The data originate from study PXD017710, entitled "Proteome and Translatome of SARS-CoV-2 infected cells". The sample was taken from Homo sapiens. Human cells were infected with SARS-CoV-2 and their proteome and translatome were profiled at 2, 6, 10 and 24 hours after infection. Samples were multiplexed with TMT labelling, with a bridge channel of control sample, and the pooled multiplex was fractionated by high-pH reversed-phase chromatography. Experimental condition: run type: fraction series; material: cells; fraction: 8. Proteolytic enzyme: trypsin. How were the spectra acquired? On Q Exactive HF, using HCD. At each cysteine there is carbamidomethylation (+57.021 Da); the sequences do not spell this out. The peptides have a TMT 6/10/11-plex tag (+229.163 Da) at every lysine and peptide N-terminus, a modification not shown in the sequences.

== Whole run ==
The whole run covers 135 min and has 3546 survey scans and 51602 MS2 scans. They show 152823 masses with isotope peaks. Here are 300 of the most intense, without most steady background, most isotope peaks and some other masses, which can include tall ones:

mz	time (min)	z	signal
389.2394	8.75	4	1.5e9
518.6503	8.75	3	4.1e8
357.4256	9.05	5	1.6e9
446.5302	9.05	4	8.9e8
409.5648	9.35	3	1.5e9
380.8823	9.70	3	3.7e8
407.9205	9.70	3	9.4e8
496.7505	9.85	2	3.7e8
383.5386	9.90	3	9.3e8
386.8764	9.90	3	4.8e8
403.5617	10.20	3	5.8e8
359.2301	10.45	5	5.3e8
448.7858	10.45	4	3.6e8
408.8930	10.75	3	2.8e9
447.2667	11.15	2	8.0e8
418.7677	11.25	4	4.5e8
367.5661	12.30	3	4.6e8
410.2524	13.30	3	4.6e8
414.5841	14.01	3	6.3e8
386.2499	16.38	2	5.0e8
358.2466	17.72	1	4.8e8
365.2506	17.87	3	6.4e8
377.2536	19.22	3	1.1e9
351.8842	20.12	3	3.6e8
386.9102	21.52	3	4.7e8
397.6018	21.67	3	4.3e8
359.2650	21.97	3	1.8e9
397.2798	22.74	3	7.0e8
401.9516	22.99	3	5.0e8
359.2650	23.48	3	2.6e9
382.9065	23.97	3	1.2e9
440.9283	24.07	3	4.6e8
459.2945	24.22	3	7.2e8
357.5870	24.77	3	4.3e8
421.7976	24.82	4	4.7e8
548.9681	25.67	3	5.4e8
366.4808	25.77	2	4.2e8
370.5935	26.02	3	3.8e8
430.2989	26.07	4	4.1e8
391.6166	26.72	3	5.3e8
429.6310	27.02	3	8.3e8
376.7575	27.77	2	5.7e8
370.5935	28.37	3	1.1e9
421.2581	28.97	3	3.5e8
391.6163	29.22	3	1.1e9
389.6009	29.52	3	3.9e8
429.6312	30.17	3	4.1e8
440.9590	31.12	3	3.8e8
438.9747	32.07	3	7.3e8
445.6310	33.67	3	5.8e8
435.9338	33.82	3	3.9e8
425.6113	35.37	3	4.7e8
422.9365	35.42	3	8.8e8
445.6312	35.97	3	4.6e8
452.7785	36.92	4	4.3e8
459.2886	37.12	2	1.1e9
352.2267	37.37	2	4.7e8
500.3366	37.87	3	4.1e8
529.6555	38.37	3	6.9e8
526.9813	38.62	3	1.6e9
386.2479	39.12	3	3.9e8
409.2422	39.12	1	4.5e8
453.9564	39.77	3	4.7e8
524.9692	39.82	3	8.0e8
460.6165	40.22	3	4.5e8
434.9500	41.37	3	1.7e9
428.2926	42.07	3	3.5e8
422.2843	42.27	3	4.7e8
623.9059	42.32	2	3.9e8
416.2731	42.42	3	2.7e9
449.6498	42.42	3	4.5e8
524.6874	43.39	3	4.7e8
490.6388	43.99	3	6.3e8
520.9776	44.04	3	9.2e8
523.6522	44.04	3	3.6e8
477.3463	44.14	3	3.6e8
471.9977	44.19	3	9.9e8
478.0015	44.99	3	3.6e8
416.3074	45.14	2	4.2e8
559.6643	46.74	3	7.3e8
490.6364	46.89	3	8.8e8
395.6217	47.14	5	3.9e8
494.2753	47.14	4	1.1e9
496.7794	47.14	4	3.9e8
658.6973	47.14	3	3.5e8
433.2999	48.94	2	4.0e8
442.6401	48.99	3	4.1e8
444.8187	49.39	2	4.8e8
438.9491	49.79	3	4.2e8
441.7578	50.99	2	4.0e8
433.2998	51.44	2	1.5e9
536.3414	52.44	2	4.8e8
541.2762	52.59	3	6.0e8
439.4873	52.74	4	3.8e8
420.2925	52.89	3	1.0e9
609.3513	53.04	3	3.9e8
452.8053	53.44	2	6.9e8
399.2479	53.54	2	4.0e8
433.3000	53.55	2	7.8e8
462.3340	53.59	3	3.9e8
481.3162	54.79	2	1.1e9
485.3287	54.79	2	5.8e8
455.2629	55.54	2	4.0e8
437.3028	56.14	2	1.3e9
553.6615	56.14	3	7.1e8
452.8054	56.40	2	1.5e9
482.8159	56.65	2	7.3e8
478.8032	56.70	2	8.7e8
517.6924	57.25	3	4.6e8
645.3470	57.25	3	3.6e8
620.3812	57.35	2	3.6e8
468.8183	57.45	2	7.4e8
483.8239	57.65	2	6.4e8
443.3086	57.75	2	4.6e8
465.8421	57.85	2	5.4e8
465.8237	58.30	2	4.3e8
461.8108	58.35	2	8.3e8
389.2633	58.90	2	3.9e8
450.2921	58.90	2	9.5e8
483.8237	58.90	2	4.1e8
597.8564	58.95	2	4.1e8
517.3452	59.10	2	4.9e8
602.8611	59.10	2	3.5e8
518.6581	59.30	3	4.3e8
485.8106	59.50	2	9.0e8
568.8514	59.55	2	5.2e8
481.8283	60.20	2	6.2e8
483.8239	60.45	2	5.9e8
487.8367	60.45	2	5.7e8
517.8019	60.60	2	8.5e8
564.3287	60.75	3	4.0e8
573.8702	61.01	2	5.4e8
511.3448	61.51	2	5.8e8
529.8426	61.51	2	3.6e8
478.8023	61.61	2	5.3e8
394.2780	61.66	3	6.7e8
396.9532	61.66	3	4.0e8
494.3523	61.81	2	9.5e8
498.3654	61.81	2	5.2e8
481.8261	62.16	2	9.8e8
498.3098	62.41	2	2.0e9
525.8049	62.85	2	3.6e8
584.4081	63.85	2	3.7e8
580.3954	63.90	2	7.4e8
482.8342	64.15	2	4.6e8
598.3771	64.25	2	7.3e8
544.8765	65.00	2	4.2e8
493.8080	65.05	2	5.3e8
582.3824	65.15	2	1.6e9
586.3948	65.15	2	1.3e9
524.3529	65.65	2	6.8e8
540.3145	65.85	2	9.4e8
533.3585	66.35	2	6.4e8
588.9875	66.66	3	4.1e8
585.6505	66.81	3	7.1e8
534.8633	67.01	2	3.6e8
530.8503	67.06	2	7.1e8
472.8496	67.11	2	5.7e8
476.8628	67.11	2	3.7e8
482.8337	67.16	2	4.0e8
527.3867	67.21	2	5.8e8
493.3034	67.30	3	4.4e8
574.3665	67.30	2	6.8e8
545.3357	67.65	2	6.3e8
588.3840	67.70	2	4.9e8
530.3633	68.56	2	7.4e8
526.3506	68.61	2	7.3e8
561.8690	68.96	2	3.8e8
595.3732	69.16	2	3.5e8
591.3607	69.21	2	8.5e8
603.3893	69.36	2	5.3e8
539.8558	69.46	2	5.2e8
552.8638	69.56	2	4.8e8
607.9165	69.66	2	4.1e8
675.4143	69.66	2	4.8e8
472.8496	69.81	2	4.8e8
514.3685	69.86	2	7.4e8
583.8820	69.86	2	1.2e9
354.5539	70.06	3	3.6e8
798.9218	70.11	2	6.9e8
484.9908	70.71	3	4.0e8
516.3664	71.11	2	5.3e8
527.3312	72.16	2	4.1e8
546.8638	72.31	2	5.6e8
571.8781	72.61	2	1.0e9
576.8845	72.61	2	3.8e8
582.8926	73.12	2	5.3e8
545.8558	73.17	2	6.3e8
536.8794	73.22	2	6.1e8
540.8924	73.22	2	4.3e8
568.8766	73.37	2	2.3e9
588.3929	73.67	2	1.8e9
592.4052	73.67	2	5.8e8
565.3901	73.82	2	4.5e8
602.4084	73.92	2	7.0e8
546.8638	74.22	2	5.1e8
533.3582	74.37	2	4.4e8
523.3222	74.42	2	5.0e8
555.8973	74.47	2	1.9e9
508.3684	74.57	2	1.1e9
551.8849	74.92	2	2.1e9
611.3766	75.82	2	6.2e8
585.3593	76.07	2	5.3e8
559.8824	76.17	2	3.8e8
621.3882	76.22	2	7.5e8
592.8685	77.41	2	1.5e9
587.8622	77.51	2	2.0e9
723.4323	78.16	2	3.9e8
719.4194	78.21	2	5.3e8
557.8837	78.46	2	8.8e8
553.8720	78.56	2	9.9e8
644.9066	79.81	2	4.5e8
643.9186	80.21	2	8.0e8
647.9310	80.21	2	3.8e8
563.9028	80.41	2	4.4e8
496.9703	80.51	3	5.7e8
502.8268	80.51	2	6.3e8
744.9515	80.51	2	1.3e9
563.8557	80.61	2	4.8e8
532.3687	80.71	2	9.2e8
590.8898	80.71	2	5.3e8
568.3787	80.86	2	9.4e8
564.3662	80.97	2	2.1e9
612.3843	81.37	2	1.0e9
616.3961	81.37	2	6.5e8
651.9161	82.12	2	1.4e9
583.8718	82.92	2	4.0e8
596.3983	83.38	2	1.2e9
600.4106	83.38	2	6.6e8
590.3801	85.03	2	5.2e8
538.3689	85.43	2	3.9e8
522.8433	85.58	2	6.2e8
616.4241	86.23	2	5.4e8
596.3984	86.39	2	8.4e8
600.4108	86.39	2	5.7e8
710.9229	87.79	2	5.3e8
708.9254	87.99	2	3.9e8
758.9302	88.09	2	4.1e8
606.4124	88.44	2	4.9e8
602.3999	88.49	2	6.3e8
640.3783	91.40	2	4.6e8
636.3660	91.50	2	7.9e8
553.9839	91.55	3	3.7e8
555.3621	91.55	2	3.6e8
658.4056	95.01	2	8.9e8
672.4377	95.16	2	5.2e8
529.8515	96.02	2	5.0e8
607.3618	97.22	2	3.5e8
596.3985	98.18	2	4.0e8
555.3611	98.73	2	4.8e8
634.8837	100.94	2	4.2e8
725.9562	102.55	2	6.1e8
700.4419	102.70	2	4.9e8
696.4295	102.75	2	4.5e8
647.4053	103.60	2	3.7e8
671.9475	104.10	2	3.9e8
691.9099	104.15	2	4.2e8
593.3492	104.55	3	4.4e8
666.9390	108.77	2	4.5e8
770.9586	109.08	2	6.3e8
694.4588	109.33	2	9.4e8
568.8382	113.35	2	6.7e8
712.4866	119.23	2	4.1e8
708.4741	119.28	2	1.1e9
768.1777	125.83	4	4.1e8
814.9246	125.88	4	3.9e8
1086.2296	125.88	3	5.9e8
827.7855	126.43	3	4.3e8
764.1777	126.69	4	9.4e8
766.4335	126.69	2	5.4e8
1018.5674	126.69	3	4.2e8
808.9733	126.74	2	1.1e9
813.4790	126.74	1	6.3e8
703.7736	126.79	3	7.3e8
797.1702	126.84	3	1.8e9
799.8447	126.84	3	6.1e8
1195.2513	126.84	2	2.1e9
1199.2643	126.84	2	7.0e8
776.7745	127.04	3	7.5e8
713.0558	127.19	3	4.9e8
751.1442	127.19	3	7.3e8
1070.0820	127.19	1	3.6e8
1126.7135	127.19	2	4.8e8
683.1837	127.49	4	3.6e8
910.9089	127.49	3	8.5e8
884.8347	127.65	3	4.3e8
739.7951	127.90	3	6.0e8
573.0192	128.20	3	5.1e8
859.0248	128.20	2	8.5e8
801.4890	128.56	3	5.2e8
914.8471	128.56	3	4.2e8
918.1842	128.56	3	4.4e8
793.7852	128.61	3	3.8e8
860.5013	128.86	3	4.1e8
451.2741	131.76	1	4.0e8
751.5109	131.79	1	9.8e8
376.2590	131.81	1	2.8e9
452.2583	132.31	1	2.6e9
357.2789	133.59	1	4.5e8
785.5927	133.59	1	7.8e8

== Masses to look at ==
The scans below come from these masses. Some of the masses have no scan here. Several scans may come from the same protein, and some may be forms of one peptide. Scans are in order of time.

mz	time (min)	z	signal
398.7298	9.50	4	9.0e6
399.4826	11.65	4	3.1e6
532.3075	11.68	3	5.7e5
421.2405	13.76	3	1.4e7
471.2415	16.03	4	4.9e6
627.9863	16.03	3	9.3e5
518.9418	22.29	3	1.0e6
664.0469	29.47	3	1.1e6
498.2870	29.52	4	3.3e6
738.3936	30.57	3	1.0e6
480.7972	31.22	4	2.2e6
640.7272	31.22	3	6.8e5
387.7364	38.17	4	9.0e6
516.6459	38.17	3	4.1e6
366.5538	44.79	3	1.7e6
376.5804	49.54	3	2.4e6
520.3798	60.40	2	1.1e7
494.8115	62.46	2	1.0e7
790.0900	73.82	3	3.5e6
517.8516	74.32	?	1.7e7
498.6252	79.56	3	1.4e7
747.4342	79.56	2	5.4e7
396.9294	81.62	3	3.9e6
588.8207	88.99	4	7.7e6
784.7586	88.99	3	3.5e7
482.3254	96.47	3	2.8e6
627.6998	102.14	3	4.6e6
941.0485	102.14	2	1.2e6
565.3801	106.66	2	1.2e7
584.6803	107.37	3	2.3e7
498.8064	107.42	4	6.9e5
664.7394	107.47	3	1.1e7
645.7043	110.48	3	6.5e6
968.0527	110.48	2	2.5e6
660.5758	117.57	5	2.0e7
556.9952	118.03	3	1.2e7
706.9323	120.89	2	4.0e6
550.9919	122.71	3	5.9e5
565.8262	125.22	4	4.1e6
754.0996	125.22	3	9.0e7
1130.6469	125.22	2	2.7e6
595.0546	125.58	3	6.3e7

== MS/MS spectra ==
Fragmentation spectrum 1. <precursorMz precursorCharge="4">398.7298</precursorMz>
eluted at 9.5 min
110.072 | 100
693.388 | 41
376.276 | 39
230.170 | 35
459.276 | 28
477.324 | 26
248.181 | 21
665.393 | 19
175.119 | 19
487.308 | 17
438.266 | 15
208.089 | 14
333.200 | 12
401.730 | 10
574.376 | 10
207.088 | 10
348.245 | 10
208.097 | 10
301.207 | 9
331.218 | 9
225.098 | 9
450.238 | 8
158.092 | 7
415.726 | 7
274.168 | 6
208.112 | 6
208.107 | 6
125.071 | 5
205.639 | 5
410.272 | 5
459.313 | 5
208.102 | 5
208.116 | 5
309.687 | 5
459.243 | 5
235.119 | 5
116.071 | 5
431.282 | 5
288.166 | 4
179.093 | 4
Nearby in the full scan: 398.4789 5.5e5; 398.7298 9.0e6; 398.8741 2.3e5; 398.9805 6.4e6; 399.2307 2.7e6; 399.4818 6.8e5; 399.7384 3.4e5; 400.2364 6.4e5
Peptide call: TQPHHSTPTK, probability 0.99
Fragment ions: 110.072 immonium H, 693.388 b4, 376.276 y1, 230.170 tag ion, 459.276 b2, 477.324 y2, 665.393 a4, 574.376 y3, 207.088 HS-H2O internal, 331.218 b1, 225.098 HS internal, 450.238 b6-H2O^2, 415.726 b5^2, 459.313 y2-H2O, 459.243 b6^2, 235.119 PH internal, 431.282 a2

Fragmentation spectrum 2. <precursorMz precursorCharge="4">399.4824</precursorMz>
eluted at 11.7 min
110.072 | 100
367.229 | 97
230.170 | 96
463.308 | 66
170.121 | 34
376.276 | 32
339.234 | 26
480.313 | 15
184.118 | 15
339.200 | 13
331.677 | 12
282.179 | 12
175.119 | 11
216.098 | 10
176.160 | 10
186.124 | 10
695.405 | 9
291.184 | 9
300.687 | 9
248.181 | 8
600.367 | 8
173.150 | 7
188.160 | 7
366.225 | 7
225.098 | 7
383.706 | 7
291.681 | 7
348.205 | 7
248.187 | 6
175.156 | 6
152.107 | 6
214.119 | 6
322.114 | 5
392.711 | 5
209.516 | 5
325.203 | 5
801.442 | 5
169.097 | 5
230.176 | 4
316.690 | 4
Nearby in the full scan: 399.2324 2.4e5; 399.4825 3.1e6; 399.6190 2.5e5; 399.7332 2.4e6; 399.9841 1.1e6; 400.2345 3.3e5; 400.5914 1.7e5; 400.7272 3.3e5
Peptide call: HLTNVSNHSK, probability 0.99
Fragment ions: 110.072 immonium H, 367.229 b1, 230.170 tag ion, 463.308 y2, 376.276 y1, 339.234 a1, 480.313 b2, 184.118 b1^2, 339.200 b4-H2O^2, 282.179 b3-H2O^2, 216.098 TN internal, 186.124 NV-CO internal, 695.405 b4, 291.184 b3^2, 300.687 y3^2, 600.367 y3, 225.098 HS internal, 291.681 y3-H2O^2, 348.205 b4^2, 214.119 NV internal, 392.711 y5-NH3^2, 801.442 y5

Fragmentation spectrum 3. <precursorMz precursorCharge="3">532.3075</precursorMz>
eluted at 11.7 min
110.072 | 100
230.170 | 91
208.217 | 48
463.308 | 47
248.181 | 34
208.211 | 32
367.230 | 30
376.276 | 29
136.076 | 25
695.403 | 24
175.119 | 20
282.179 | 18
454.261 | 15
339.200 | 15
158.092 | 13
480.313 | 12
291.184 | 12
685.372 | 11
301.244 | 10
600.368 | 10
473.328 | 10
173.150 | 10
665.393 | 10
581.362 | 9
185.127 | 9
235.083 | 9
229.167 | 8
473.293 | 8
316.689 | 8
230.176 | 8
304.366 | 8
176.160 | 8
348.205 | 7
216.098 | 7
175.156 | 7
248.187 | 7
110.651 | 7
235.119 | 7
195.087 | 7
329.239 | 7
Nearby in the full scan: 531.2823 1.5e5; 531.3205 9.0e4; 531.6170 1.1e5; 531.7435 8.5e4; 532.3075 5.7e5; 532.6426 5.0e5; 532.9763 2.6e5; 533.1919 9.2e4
The same neutral mass as scan 2, at another charge and at about the same time. Recurring here: that scan's b1, b2, b3^2, b4, b4^2, y1, y2 and y3.
Peptide call: HLTNVSNHSK, probability 0.99
Fragment ions: 110.072 immonium H, 230.170 tag ion, 463.308 y2, 367.230 b1, 376.276 y1, 695.403 b4, 282.179 b3-H2O^2, 339.200 b4-H2O^2, 480.313 b2, 291.184 b3^2, 600.368 y3, 581.362 b3, 348.205 b4^2, 216.098 TN internal

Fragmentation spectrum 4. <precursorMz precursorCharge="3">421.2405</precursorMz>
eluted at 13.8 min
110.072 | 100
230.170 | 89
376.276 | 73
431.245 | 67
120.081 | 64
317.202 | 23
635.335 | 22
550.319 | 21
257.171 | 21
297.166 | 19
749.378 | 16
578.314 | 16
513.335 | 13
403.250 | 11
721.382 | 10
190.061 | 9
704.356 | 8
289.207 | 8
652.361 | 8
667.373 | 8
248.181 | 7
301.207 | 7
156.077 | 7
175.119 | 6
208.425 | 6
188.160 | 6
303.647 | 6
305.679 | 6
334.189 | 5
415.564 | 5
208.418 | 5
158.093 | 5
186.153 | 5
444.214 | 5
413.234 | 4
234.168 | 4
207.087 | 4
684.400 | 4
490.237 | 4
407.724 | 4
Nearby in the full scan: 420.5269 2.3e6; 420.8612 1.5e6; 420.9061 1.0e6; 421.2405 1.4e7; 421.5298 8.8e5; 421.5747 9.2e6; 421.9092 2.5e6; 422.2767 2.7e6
Peptide call: SNFGNHK, probability 0.99
Fragment ions: 110.072 immonium H, 230.170 tag ion, 376.276 y1, 431.245 b2, 120.081 immonium F, 317.202 b1, 635.335 b4, 550.319 a3, 257.171 y2^2, 749.378 b5, 578.314 b3, 513.335 y2, 403.250 a2, 721.382 a5, 289.207 a1, 667.373 y4-NH3, 305.679 y3-NH3^2, 334.189 y4-NH3^2, 415.564 prec-NH3^3, 413.234 b2-H2O, 684.400 y4, 407.724 y5-NH3^2

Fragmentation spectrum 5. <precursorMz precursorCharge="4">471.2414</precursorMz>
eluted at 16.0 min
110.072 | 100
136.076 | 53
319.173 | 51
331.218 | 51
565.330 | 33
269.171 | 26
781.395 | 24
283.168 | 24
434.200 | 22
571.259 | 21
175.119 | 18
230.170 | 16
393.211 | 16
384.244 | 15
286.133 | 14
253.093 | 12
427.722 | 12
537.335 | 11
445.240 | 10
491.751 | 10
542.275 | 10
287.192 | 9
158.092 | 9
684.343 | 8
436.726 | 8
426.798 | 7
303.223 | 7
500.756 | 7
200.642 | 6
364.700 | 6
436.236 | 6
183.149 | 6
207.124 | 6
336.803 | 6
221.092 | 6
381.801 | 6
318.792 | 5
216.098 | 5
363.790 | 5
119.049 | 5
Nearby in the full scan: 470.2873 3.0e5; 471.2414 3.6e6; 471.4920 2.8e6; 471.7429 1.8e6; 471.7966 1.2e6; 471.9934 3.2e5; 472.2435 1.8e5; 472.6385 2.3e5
Peptide call: TPHYGSQTPLHDGSR, probability 0.99
Fragment ions: 110.072 immonium H, 136.076 immonium Y, 319.173 y3, 331.218 b1, 565.330 b3, 781.395 y7, 283.168 b3^2, 434.200 y4, 571.259 y5, 175.119 y1, 230.170 tag ion, 393.211 b5^2, 286.133 y5^2, 253.093 HD internal, 427.722 b6-H2O^2, 537.335 a3, 491.751 b7-H2O^2, 542.275 b8-H2O^2, 158.092 y1-NH3, 684.343 y6, 436.726 b6^2, 303.223 a1, 500.756 b7^2, 364.700 b4^2, 221.092 YG internal, 216.098 SQ internal

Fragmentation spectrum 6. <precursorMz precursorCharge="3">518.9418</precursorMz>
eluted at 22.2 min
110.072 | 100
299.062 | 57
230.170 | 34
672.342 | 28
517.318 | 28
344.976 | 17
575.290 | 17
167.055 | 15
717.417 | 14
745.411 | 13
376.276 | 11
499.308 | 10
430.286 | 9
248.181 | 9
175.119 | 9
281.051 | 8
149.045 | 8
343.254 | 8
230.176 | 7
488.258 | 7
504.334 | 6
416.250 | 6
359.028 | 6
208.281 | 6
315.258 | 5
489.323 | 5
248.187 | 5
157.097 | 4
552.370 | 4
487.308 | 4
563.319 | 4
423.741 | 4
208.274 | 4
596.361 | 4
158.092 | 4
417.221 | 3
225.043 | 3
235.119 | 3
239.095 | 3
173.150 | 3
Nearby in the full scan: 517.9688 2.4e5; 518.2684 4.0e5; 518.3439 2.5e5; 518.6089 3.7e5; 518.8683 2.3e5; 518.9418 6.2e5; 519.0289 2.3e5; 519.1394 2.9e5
Peptide call: ISSPMHPSAGGQR via the M+1 peak, probability 0.99
Fragment ions: 110.072 immonium H, 230.170 tag ion, 672.342 y7, 517.318 b3, 575.290 y6, 717.417 a5, 745.411 b5, 499.308 b3-H2O, 430.286 b2, 175.119 y1, 343.254 b1, 488.258 y5, 315.258 a1, 489.323 a3, 596.361 b4-H2O, 158.092 y1-NH3, 417.221 y4, 235.119 HP internal

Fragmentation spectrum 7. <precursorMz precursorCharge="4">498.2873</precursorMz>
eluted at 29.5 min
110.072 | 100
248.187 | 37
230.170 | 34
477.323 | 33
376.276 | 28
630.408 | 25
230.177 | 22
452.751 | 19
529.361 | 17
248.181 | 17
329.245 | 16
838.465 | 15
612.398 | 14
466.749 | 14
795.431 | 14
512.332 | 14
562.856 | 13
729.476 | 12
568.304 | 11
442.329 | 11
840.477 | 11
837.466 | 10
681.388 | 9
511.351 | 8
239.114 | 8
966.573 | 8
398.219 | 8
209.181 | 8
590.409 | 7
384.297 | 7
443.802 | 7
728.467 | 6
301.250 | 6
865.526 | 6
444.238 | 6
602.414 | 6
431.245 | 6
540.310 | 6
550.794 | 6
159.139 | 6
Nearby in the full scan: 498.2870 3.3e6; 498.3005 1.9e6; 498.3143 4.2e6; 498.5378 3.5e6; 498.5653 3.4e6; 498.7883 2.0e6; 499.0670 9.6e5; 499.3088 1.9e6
Peptide call: SNHLNHVSPGQLTK, probability 0.99
Fragment ions: 110.072 immonium H, 230.170 tag ion, 477.323 y2, 376.276 y1, 466.749 b6^2, 795.431 b5, 568.304 b3, 837.466 y13^2, 681.388 b4, 398.219 b5^2, 590.409 y3, 431.245 b2, 540.310 a3, 550.794 b8-H2O^2

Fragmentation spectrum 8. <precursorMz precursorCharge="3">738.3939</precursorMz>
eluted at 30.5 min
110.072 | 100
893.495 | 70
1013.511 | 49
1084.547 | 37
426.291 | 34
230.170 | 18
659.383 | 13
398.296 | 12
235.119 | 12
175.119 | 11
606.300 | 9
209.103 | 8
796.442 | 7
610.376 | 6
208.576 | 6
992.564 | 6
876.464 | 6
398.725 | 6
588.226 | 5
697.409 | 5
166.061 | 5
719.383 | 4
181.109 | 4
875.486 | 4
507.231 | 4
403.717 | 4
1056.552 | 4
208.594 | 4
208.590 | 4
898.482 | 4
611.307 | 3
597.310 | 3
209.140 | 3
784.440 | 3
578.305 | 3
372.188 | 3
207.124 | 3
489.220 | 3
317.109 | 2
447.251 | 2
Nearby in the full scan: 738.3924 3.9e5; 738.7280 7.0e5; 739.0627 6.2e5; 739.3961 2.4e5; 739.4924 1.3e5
Peptide call: not identified

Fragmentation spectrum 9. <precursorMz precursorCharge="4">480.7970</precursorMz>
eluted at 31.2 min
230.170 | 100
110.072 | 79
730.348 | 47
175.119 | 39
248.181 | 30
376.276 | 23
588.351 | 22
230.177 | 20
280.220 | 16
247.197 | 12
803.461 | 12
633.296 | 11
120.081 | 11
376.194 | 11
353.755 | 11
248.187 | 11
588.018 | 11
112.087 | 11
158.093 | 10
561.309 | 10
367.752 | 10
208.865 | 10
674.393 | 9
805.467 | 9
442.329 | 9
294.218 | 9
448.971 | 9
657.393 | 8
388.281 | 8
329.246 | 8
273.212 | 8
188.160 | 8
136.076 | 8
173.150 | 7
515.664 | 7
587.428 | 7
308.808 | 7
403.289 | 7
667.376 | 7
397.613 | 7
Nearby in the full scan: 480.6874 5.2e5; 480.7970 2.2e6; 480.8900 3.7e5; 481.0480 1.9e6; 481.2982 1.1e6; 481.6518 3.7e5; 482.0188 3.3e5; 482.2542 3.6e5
Peptide call: KFVKPGAENSR, probability 0.99
Fragment ions: 230.170 tag ion, 730.348 y7, 175.119 y1, 633.296 y6, 120.081 immonium F, 376.194 y3, 112.087 immonium R-NH3, 158.093 y1-NH3, 367.752 b2^2, 294.218 b1^2, 448.971 b6^3, 515.664 b8^3, 587.428 b1, 667.376 y10^2, 397.613 b4^3

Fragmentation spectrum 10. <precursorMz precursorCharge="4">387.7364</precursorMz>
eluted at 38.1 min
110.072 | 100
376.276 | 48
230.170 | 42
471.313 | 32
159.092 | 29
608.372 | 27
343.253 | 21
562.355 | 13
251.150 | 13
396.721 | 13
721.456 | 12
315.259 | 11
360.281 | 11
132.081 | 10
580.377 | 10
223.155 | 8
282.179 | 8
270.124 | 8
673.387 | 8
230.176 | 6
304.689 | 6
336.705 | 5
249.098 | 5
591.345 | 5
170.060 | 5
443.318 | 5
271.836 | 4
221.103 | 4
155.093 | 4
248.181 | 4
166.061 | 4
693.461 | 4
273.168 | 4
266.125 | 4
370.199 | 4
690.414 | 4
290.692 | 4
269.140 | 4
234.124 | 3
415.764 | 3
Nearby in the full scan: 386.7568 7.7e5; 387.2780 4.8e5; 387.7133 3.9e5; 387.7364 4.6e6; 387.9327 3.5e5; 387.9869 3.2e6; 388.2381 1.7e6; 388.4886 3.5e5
Peptide call: LQHLHQWK, probability 0.99
Fragment ions: 110.072 immonium H, 376.276 y1, 230.170 tag ion, 471.313 b2, 159.092 immonium W, 608.372 b3, 343.253 b1, 562.355 y2, 251.150 HL internal, 721.456 b4, 315.259 a1, 580.377 a3, 223.155 HL-CO internal, 673.387 y3-NH3, 304.689 b3^2, 591.345 b3-NH3, 443.318 a2, 693.461 a4, 273.168 y2-NH3^2, 266.125 QH internal, 690.414 y3

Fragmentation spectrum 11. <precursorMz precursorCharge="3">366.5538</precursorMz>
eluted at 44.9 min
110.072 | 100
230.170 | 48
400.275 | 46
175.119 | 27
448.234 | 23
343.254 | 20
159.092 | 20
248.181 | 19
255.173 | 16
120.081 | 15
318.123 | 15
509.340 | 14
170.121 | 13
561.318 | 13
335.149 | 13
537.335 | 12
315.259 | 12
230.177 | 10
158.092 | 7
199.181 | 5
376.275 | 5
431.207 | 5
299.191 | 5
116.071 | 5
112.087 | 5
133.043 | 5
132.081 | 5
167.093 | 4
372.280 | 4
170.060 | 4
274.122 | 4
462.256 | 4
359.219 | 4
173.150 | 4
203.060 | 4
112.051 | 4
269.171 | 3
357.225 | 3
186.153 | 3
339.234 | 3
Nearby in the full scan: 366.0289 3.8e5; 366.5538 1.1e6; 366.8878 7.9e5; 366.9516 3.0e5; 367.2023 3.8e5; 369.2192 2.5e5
Peptide call: LGHLLCR, probability 0.99
Fragment ions: 110.072 immonium H, 230.170 tag ion, 400.275 b2, 175.119 y1, 448.234 y3, 343.254 b1, 318.123 y2-NH3, 509.340 a3, 561.318 y4, 335.149 y2, 537.335 b3, 315.259 a1, 158.092 y1-NH3, 431.207 y3-NH3, 112.087 immonium R-NH3, 133.043 immonium C(cam), 372.280 a2, 274.122 LC internal, 269.171 b3^2

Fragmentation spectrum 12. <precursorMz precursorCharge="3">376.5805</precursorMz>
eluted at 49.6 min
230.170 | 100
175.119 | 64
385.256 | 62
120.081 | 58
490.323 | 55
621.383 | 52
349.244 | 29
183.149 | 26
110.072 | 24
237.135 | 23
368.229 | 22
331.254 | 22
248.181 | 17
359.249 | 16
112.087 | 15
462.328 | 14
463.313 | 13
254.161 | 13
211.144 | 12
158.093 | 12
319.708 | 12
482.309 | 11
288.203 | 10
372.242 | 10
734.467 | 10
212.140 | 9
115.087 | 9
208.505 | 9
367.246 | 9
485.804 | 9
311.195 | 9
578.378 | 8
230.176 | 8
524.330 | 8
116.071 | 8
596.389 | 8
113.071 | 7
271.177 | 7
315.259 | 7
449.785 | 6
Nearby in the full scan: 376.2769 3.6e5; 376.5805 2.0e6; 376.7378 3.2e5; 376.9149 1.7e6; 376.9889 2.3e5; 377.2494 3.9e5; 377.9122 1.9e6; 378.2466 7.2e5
Peptide call: FLPRPIR, probability 0.98
Fragment ions: 230.170 tag ion, 175.119 y1, 385.256 y3, 120.081 immonium F, 490.323 b2, 621.383 y5-NH3, 349.244 a1, 183.149 LP-CO internal, 368.229 y3-NH3, 112.087 immonium R-NH3, 462.328 a2, 254.161 PR internal, 211.144 LP internal, 158.093 y1-NH3, 319.708 y5^2, 288.203 y2, 372.242 b4^2, 734.467 y6-NH3, 367.246 y3-H2O, 311.195 y5-NH3^2, 524.330 y4-NH3, 271.177 y2-NH3

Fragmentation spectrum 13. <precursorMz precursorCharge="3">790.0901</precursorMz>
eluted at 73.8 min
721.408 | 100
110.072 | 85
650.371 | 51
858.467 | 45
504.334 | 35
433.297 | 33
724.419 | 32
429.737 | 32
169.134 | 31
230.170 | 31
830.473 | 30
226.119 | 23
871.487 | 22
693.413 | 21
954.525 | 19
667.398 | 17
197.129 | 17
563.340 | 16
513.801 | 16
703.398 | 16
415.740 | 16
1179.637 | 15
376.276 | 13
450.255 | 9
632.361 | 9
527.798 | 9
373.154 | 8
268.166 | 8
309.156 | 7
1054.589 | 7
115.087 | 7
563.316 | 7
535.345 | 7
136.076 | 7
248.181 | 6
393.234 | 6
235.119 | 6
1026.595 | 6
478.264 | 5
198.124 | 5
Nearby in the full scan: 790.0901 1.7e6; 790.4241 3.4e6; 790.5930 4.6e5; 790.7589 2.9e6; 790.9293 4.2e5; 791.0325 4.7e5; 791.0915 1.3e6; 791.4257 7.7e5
Peptide call: YGLSAHPVAPQM[Oxidation]FGYAGK, probability 0.99
Fragment ions: 721.408 b5, 110.072 immonium H, 650.371 b4, 858.467 b6, 504.334 y3, 433.297 y2, 724.419 y5, 429.737 b6^2, 169.134 PV-CO internal, 230.170 tag ion, 830.473 a6, 226.119 PQ internal, 871.487 y6, 693.413 a5, 954.525 y7-CH4SO, 667.398 y4, 197.129 PV internal, 563.340 b3, 703.398 b5-H2O, 1179.637 y9-CH4SO, 376.276 y1, 450.255 b2, 632.361 b4-H2O, 527.798 b8^2, 373.154 PQM[Oxidation] internal, 268.166 PVA internal, 1054.589 b8, 563.316 b9^2, 535.345 a3, 136.076 immonium Y, 393.234 b1, 235.119 HP internal, 1026.595 a8, 478.264 b7^2, 198.124 PQ-CO internal

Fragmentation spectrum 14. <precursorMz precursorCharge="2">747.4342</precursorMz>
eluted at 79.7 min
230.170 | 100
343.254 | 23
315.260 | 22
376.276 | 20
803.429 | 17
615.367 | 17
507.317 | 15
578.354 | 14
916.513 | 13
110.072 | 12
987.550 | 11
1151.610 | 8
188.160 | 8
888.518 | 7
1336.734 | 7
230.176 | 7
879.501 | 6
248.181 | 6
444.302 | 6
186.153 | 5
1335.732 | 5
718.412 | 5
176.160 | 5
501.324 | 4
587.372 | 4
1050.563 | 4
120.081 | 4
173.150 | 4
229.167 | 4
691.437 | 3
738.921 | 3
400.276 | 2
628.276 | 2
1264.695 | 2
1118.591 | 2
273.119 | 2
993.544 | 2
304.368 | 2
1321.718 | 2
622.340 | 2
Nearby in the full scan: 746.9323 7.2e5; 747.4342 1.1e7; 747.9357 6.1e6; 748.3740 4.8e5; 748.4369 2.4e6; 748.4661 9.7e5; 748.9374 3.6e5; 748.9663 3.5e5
Peptide call: ITGNMGLAMK, probability 0.99
Fragment ions: 230.170 tag ion, 343.254 b1, 315.260 a1, 376.276 y1, 803.429 b6, 615.367 b4, 507.317 y2, 578.354 y3, 916.513 b7, 987.550 b8, 1151.610 y9, 888.518 a7, 879.501 y6, 444.302 b2, 501.324 b3, 587.372 a4, 1050.563 y8, 691.437 y4, 738.921 prec-NH3^2, 1118.591 b9, 273.119 TGN internal, 993.544 y7

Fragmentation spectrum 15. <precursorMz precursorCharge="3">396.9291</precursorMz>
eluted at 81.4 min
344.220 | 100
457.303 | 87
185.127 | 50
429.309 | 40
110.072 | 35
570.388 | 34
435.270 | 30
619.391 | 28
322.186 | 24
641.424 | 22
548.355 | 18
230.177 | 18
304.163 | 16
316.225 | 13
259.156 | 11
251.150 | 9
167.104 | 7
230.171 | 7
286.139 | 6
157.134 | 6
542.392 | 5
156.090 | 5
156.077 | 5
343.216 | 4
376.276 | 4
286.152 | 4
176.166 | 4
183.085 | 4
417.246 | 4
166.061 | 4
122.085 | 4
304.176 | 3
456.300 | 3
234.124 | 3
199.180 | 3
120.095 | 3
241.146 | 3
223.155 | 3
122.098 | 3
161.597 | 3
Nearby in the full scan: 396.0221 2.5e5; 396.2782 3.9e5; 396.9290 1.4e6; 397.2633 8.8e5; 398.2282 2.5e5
Peptide call: NLIAATK, probability 0.90
Fragment ions: 344.220 b1, 457.303 b2, 429.309 a2, 570.388 b3, 619.391 y4, 641.424 b4, 548.355 y3, 316.225 a1, 230.171 tag ion, 542.392 a3, 376.276 y1

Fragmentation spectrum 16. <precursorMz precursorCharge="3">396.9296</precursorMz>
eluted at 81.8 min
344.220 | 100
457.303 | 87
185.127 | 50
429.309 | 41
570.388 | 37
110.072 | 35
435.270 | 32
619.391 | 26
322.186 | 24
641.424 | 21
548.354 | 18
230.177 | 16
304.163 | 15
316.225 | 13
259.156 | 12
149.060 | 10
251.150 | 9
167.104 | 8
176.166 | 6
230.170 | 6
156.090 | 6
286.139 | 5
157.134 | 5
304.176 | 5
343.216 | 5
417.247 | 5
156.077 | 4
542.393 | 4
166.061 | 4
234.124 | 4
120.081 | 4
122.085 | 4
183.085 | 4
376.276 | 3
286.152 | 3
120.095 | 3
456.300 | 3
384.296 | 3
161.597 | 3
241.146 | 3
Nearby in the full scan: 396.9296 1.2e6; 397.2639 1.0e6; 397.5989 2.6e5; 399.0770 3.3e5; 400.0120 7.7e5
The same precursor as scan 15 and at about the same time. Recurring here: scan 15's b1, b2, b3, b4, y1, y3 and y4.
Peptide call: NLIAATK, probability 0.80 / none of these, probability 0.20
Fragment ions: 344.220 b1, 457.303 b2, 429.309 a2, 570.388 b3, 619.391 y4, 641.424 b4, 548.354 y3, 316.225 a1, 230.170 tag ion, 542.393 a3, 376.276 y1

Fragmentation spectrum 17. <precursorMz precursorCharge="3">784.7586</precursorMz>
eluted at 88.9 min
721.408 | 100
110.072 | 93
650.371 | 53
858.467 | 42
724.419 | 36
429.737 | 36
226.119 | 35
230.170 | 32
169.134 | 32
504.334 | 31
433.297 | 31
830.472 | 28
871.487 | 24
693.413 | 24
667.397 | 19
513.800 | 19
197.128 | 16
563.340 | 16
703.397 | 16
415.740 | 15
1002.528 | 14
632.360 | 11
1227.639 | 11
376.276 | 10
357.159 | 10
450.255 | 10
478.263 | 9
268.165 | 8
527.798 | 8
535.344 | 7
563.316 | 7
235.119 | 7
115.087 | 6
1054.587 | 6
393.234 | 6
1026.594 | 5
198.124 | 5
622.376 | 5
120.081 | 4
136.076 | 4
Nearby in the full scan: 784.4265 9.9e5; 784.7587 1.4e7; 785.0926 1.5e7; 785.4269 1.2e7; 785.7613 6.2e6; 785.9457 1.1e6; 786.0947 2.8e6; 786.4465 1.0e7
Relative to scan 13, the neutral mass is about 15.99 Da lighter. Shared peaks include that scan's b8^2, b9^2, y1, y2, y3, y4, y5 and y6.
Peptide call: YGLSAHPVAPQMFGYAGK, probability 0.99
Fragment ions: 721.408 b5, 110.072 immonium H, 650.371 b4, 858.467 b6, 724.419 y5, 429.737 b6^2, 226.119 PQ internal, 230.170 tag ion, 169.134 PV-CO internal, 504.334 y3, 433.297 y2, 830.472 a6, 871.487 y6, 693.413 a5, 667.397 y4, 197.128 PV internal, 563.340 b3, 703.397 b5-H2O, 1002.528 y7, 632.360 b4-H2O, 1227.639 y9, 376.276 y1, 357.159 PQM internal, 450.255 b2, 478.263 b7^2, 268.165 PVA internal, 527.798 b8^2, 535.344 a3, 563.316 b9^2, 235.119 HP internal, 1054.587 b8, 393.234 b1, 1026.594 a8, 198.124 PQ-CO internal, 622.376 a4, 120.081 immonium F, 136.076 immonium Y

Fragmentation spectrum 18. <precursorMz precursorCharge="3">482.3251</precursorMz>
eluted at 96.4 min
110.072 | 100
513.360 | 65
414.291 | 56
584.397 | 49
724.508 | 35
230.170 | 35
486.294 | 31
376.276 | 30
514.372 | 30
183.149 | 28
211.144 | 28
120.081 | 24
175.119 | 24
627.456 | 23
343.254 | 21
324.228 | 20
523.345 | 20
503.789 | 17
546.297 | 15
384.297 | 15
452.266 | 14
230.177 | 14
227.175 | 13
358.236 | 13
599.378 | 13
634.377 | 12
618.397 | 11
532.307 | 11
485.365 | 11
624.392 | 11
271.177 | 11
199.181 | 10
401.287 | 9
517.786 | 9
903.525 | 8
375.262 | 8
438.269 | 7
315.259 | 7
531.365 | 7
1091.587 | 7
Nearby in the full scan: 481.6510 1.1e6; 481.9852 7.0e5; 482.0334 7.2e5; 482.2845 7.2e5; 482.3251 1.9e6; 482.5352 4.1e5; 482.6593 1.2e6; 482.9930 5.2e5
Peptide call: LAVAHPLLLLR, probability 0.99
Fragment ions: 110.072 immonium H, 513.360 b3, 414.291 b2, 584.397 b4, 724.508 y6, 230.170 tag ion, 514.372 y4, 183.149 PL-CO internal, 211.144 PL internal, 175.119 y1, 627.456 y5, 343.254 b1, 324.228 PLL internal, 227.175 LL internal, 485.365 a3, 271.177 y2-NH3, 199.181 LL-CO internal, 401.287 y3, 315.259 a1

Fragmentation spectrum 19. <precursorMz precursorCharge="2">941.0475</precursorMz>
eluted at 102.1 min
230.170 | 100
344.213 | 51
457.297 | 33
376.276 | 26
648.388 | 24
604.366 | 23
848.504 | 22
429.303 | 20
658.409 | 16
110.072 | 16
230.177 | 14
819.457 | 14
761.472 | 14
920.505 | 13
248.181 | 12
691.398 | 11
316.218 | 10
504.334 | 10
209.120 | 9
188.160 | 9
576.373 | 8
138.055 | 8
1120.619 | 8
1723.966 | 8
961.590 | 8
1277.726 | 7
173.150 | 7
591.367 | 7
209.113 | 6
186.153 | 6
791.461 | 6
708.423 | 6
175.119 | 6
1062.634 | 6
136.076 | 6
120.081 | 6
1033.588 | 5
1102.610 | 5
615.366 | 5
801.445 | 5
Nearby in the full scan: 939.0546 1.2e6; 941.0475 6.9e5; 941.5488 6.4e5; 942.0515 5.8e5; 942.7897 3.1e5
Peptide call: NLFSQTLSLGSQK, probability 0.99
Fragment ions: 230.170 tag ion, 344.213 b1, 457.297 b2, 376.276 y1, 648.388 y4, 604.366 b3, 848.504 y6, 429.303 a2, 819.457 b5, 761.472 y5, 920.505 b6, 691.398 b4, 316.218 a1, 504.334 y2, 576.373 a3, 1120.619 b8, 961.590 y7, 1277.726 y10, 591.367 y3, 791.461 a5, 1062.634 y8, 120.081 immonium F, 1033.588 b7, 1102.610 b8-H2O, 801.445 b5-H2O

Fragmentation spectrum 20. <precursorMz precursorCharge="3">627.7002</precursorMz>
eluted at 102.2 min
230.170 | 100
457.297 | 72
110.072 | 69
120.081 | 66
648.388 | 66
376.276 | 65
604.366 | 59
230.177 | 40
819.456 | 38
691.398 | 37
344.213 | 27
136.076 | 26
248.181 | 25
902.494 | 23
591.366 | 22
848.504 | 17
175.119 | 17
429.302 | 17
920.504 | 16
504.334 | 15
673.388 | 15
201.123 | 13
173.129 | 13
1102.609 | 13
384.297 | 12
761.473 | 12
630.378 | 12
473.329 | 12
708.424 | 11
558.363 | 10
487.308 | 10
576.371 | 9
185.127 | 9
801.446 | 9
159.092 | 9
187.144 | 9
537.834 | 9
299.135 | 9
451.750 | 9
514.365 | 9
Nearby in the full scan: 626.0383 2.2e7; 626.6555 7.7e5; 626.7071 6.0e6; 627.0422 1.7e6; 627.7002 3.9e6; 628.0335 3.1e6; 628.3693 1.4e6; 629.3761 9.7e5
Same neutral mass as scan 19, at another charge and at about the same time. Shared peaks include that scan's b5, b6, y1, y2, y3, y4, y5 and y6.
Peptide call: NLFSQTLSLGSQK, probability 0.99
Fragment ions: 230.170 tag ion, 457.297 b2, 120.081 immonium F, 648.388 y4, 376.276 y1, 604.366 b3, 819.456 b5, 691.398 b4, 344.213 b1, 902.494 b6-H2O, 591.366 y3, 848.504 y6, 429.302 a2, 920.504 b6, 504.334 y2, 673.388 b4-H2O, 201.123 LS internal, 173.129 LS-CO internal, 1102.609 b8-H2O, 761.473 y5, 630.378 y4-H2O, 487.308 y2-NH3, 576.371 a3, 801.446 b5-H2O

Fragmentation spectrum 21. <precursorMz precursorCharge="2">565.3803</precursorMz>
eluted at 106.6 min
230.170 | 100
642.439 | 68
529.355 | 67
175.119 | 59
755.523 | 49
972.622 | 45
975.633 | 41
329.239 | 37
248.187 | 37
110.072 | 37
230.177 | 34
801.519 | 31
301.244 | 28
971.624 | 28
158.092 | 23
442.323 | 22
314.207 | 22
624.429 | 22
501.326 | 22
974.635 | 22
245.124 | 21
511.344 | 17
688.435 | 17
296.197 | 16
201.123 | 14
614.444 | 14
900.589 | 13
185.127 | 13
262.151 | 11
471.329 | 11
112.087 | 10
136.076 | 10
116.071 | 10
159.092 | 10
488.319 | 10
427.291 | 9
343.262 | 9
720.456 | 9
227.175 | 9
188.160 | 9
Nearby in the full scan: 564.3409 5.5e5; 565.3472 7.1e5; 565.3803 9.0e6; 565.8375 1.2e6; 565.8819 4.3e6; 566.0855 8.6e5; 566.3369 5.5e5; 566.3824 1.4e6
Peptide call: VLSILISR, probability 0.99
Fragment ions: 230.170 tag ion, 642.439 b4, 529.355 b3, 175.119 y1, 755.523 b5, 329.239 b1, 801.519 y7, 301.244 a1, 158.092 y1-NH3, 442.323 b2, 314.207 LSI internal, 624.429 b4-H2O, 245.124 y2-NH3, 511.344 b3-H2O, 688.435 y6, 296.197 LSI-H2O internal, 201.123 LS internal, 614.444 a4, 262.151 y2, 112.087 immonium R-NH3, 488.319 y4, 427.291 LSIL internal, 227.175 IL internal

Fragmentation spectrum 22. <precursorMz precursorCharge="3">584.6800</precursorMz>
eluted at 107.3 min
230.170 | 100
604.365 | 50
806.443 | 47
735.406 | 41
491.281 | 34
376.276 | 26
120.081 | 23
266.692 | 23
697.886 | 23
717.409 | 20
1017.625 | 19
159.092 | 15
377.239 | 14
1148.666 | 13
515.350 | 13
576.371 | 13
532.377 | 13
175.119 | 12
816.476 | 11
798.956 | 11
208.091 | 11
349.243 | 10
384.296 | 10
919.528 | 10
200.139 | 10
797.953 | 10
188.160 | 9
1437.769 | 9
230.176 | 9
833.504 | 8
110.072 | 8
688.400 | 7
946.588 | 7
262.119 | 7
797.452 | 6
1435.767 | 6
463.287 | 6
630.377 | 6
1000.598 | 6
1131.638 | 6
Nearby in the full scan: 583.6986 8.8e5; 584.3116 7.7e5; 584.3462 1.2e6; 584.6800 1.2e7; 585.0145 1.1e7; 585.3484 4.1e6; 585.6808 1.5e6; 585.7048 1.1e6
Peptide call: FNLMAIVSDRK, probability 0.99
Fragment ions: 230.170 tag ion, 604.365 b3, 806.443 b5, 735.406 b4, 491.281 b2, 376.276 y1, 120.081 immonium F, 266.692 y2^2, 1017.625 y7, 377.239 b1, 1148.666 y8, 515.350 y2-NH3, 576.371 a3, 532.377 y2, 816.476 y5-NH3, 349.243 a1, 919.528 b6, 833.504 y5, 688.400 y10^2, 946.588 y6, 463.287 a2, 630.377 y3-NH3, 1131.638 y8-NH3

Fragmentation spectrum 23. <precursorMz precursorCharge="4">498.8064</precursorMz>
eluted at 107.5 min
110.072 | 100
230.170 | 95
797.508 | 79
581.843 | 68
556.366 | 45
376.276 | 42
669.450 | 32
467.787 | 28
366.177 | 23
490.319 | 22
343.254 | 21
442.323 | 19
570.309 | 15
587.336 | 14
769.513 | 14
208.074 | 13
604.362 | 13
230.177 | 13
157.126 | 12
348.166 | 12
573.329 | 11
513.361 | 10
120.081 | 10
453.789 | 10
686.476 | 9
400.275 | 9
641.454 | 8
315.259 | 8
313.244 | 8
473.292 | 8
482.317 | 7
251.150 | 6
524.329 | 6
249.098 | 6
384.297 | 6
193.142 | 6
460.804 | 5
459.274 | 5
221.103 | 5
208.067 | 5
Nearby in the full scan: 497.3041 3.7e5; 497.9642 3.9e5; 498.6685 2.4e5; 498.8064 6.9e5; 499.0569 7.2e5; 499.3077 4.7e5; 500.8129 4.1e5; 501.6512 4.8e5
Peptide call: LVNLQHLDLLNNK, probability 0.99
Fragment ions: 110.072 immonium H, 230.170 tag ion, 797.508 b5, 581.843 b8^2, 556.366 b3, 376.276 y1, 669.450 b4, 467.787 b6^2, 366.177 HLD internal, 490.319 y2, 343.254 b1, 442.323 b2, 587.336 y3-NH3, 769.513 a5, 604.362 y3, 573.329 b8-NH3^2, 641.454 a4, 315.259 a1, 473.292 y2-NH3, 251.150 HL internal, 524.329 b7^2, 459.274 b6-NH3^2

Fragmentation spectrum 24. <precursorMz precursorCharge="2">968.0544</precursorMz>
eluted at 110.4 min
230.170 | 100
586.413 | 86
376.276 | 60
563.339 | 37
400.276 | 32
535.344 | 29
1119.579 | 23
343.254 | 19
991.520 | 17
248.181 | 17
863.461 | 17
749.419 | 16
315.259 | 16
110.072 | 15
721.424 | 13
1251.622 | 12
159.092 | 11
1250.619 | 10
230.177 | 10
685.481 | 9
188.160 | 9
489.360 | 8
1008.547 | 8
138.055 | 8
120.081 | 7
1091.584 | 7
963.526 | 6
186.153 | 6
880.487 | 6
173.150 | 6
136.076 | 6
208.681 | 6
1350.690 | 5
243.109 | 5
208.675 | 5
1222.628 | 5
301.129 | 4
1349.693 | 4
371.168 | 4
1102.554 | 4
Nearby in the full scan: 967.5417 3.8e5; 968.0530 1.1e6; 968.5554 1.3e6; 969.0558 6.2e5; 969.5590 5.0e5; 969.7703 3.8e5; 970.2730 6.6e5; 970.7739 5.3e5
Peptide call: LGYWNQQMVPIK, probability 0.99
Fragment ions: 230.170 tag ion, 586.413 y3, 376.276 y1, 563.339 b3, 400.276 b2, 535.344 a3, 1119.579 b7, 343.254 b1, 991.520 b6, 863.461 b5, 749.419 b4, 315.259 a1, 721.424 a4, 1251.622 b8 13C, 159.092 immonium W, 1250.619 b8, 685.481 y4, 489.360 y2, 1091.584 a7, 963.526 a6, 136.076 immonium Y, 1350.690 b9 13C, 243.109 NQ internal, 1222.628 a8, 301.129 WN internal, 1349.693 b9, 371.168 NQQ internal, 1102.554 b7-NH3

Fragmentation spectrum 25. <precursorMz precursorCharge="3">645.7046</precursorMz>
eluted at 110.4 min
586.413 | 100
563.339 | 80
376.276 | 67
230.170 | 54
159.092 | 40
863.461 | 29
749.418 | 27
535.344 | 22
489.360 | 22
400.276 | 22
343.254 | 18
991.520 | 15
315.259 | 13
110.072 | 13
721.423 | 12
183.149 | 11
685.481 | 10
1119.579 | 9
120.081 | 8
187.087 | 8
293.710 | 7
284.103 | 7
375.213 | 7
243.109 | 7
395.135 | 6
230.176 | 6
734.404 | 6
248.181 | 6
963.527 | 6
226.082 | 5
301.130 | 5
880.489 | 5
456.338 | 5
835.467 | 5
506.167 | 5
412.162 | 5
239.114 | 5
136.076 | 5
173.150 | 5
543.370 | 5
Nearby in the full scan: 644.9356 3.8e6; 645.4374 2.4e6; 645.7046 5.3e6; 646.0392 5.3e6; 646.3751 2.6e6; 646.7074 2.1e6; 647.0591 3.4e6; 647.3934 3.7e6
Same neutral mass as scan 24, in a different charge state and at about the same time. The peaks in common include that scan's b4, b5, b6, b7, y1, y2, y3 and y4.
Peptide call: LGYWNQQMVPIK, probability 0.99
Fragment ions: 586.413 y3, 563.339 b3, 376.276 y1, 230.170 tag ion, 159.092 immonium W, 863.461 b5, 749.418 b4, 535.344 a3, 489.360 y2, 400.276 b2, 343.254 b1, 991.520 b6, 315.259 a1, 721.423 a4, 685.481 y4, 1119.579 b7, 293.710 y3^2, 243.109 NQ internal, 963.527 a6, 301.130 WN internal, 835.467 a5, 136.076 immonium Y

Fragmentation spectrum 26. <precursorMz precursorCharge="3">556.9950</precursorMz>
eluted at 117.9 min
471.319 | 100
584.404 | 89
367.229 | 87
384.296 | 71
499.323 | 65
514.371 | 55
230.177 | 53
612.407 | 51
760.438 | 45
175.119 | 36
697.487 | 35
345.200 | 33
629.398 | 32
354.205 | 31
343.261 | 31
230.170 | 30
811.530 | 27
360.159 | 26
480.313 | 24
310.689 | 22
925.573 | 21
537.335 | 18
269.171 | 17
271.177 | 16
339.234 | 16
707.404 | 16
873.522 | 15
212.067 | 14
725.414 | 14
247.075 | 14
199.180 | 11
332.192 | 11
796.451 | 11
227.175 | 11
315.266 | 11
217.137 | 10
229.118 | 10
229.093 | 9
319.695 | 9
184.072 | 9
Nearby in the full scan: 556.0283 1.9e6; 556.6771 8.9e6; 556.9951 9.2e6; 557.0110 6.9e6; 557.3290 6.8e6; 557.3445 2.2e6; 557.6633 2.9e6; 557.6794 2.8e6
Peptide call: HIGTSAIMDLLLR, probability 0.60 / HIGTSALMDLLLR, probability 0.35
The sequence fits with Ile and with Leu.
Fragment ions, assuming the first: 367.229 b1, 514.371 y4, 760.438 y6, 175.119 y1, 629.398 y5, 354.205 b5-H2O^2, 230.170 tag ion, 360.159 IMD internal, 480.313 b2, 310.689 b4-H2O^2, 537.335 b3, 269.171 b3^2, 271.177 y2-NH3, 339.234 a1, 707.404 b5-H2O, 873.522 y7, 725.414 b5, 796.451 b6, 319.695 b4^2

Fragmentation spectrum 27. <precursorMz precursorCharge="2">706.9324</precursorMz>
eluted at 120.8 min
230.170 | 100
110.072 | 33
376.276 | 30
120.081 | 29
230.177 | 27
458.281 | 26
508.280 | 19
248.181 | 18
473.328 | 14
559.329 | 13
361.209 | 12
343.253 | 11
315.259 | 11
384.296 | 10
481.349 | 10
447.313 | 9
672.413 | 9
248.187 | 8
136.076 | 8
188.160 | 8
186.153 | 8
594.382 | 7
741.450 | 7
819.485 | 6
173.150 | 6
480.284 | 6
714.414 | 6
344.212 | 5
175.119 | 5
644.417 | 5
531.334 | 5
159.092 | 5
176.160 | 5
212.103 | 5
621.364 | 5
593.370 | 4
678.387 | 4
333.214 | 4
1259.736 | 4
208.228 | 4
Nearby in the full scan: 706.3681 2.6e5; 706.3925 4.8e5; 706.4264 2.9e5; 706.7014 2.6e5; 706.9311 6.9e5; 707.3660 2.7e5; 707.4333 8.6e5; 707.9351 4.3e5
Peptide call: LDTIFFAK, probability 0.99
Fragment ions: 230.170 tag ion, 376.276 y1, 120.081 immonium F, 458.281 b2, 559.329 b3, 343.253 b1, 315.259 a1, 447.313 y2, 672.413 b4, 594.382 y3, 741.450 y4, 819.485 b5, 644.417 a4, 531.334 a3

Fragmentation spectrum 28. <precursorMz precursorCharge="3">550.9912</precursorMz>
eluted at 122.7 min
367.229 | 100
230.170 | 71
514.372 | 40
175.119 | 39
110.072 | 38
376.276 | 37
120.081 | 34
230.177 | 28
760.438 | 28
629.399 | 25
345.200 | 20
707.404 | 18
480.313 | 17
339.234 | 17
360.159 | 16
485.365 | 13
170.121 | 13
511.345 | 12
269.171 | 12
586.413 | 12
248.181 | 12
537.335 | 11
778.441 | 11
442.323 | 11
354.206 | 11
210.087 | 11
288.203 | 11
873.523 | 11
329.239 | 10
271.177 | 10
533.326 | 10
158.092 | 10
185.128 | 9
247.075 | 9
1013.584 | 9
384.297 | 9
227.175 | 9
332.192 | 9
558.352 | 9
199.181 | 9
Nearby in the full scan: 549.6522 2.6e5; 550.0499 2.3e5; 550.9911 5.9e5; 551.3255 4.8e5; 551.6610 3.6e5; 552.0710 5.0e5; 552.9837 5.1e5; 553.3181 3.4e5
Peptide call: HIGTS[Dehydrated]ALMDLLLR, probability 0.45 / HIGTS[Dehydrated]AIMDLLLR, probability 0.45 / none of these, probability 0.10
The sequence fits with Ile and with Leu.
Fragment ions, assuming the first: 367.229 b1, 230.170 tag ion, 514.372 y4, 175.119 y1, 110.072 immonium H, 760.438 y6, 629.399 y5, 345.200 b5-H2O^2, 707.404 b5, 480.313 b2, 339.234 a1, 360.159 LMD internal, 269.171 b3^2, 537.335 b3, 778.441 b6, 354.206 b5^2, 288.203 y2, 873.523 y7, 271.177 y2-NH3, 158.092 y1-NH3, 185.128 AL internal, 247.075 MD internal, 1013.584 y9, 227.175 LL internal, 199.181 LL-CO internal

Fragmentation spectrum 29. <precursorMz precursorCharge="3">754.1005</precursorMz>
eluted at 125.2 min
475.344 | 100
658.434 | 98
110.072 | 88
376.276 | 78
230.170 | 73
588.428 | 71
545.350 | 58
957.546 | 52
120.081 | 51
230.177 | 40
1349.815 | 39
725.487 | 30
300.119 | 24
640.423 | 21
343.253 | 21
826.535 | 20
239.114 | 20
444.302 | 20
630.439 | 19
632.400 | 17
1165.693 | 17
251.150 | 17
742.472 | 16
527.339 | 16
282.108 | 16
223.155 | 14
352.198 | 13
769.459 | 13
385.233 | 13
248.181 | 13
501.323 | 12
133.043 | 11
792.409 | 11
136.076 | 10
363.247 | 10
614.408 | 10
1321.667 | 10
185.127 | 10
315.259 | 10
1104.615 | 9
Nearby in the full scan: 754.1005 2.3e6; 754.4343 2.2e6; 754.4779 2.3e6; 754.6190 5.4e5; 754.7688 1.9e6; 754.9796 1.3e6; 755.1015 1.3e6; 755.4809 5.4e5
Peptide call: LTTLPSDFCGLTHLVK, probability 0.99
Fragment ions: 475.344 y2, 658.434 b4, 110.072 immonium H, 376.276 y1, 230.170 tag ion, 588.428 y3, 545.350 b3, 957.546 b7, 120.081 immonium F, 725.487 y4, 300.119 PSD internal, 640.423 b4-H2O, 343.253 b1, 826.535 y5, 239.114 TH internal, 444.302 b2, 630.439 a4, 251.150 HL internal, 527.339 b3-H2O, 282.108 PSD-H2O internal, 223.155 HL-CO internal, 352.198 LTH internal, 133.043 immonium C(cam), 363.247 y4^2, 1321.667 b10, 315.259 a1, 1104.615 b8

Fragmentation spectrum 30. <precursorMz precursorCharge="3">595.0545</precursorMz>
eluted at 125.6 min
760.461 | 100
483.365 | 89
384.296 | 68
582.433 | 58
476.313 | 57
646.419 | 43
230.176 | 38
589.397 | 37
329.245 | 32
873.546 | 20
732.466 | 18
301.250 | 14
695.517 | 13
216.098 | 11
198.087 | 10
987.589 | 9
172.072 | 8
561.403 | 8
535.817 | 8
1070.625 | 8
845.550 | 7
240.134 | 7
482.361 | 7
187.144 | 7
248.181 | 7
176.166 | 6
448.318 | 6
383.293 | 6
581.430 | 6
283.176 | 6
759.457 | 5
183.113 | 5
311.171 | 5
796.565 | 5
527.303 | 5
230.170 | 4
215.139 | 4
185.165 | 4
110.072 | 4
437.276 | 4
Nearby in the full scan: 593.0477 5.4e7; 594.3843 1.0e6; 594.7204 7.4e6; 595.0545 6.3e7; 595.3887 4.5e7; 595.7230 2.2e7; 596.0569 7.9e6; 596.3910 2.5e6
Peptide call: no confident match

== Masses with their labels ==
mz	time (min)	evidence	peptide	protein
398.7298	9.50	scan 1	TQPHHSTPTK	GTF3C1
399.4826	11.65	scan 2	HLTNVSNHSK	ARHGAP10
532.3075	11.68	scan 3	HLTNVSNHSK	ARHGAP10
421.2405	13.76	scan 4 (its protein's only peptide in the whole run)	SNFGNHK	RPP40 (rests on one peptide)
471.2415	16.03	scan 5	TPHYGSQTPLHDGSR	SUPT5H
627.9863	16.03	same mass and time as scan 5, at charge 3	TPHYGSQTPLHDGSR	SUPT5H
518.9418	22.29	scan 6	ISSPMHPSAGGQR via the M+1 peak	SUPT5H
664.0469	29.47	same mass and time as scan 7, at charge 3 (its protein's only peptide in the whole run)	SNHLNHVSPGQLTK	CCNYL1 (rests on one peptide)
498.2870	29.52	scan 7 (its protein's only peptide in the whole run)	SNHLNHVSPGQLTK	CCNYL1 (rests on one peptide)
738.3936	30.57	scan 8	unknown	-
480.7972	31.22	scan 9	KFVKPGAENSR	SCP2
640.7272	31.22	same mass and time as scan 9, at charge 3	KFVKPGAENSR	SCP2
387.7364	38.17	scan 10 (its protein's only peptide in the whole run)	LQHLHQWK	WARS2 (rests on one peptide)
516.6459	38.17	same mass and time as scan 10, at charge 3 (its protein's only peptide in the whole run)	LQHLHQWK	WARS2 (rests on one peptide)
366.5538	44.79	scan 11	LGHLLCR	INTS1
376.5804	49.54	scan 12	FLPRPIR	GTF3C1
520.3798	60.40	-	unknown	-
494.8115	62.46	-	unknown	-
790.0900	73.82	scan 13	YGLSAHPVAPQM[Oxidation]FGYAGK	SCP2
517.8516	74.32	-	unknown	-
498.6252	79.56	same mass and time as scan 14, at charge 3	ITGNMGLAMK	SCP2
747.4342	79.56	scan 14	ITGNMGLAMK	SCP2
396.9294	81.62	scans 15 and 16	NLIAATK	ARHGAP10
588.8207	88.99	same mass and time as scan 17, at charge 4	YGLSAHPVAPQMFGYAGK	SCP2
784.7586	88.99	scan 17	YGLSAHPVAPQMFGYAGK	SCP2
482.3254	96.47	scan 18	LAVAHPLLLLR	INTS1
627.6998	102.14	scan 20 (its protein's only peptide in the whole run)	NLFSQTLSLGSQK	SIRT2 (rests on one peptide)
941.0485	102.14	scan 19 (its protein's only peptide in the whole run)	NLFSQTLSLGSQK	SIRT2 (rests on one peptide)
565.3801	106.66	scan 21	VLSILISR	PPP6R3
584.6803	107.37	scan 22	FNLMAIVSDRK	UCHL5
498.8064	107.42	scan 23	LVNLQHLDLLNNK	LRRC59
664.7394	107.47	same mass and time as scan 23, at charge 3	LVNLQHLDLLNNK	LRRC59
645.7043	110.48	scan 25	LGYWNQQMVPIK	SUPT5H
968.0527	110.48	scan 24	LGYWNQQMVPIK	SUPT5H
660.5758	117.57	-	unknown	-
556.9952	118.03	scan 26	HIGTSAIMDLLLR (I or L uncertain)	PPP6R3 (or a close relative)
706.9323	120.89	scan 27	LDTIFFAK	UCHL5
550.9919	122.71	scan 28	HIGTS[Dehydrated]ALMDLLLR (I or L uncertain)	PPP6R3 (or a close relative)
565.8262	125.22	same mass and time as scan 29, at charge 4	LTTLPSDFCGLTHLVK	LRRC59
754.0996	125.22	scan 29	LTTLPSDFCGLTHLVK	LRRC59
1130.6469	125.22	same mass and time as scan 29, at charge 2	LTTLPSDFCGLTHLVK	LRRC59
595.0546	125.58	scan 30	unknown	-

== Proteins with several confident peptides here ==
- Scans 1 and 12: 2 peptides of General transcription factor 3C polypeptide 1 (GTF3C1, Q12789). These scans cover residues 508-517 and 946-952 of its 2109 residues.
- Scans 2, 3 and 15: 2 peptides of Rho GTPase-activating protein 10 (ARHGAP10, A1A4S6). These scans cover residues 45-51 and 516-525 of its 786 residues. Scan 16 may belong here too.
- Scans 5, 6, 24 and 25: 3 peptides of Transcription elongation factor SPT5 (SUPT5H, O00267). These scans cover residues 247-258, 669-681 and 799-813 of its 1087 residues.
- Scans 9, 13, 14 and 17: 3 peptides of Sterol carrier protein 2 (SCP2, P22307). These scans cover residues 23-33, 151-168 and 525-534 of its 547 residues.
- Scans 11 and 18: 2 peptides of Integrator complex subunit 1 (INTS1, Q8N201). These scans cover residues 862-868 and 1869-1879 of its 2190 residues.
- Scans 21, 26 and 28: 3 peptides of Serine/threonine-protein phosphatase 6 regulatory subunit 3 (PPP6R3, Q5H9R7). These scans cover residues 127-134 and 156-168 of its 873 residues. 2 of the peptides could also come from a close relative.
- Scans 22 and 27: 2 peptides of Ubiquitin carboxyl-terminal hydrolase isozyme L5 (UCHL5, Q9Y5K5). These scans cover residues 74-81 and 218-228 of its 329 residues.
- Scans 23 and 29: 2 peptides of Leucine-rich repeat-containing protein 59 (LRRC59, Q96AG4). These scans cover residues 51-66 and 84-96 of its 307 residues.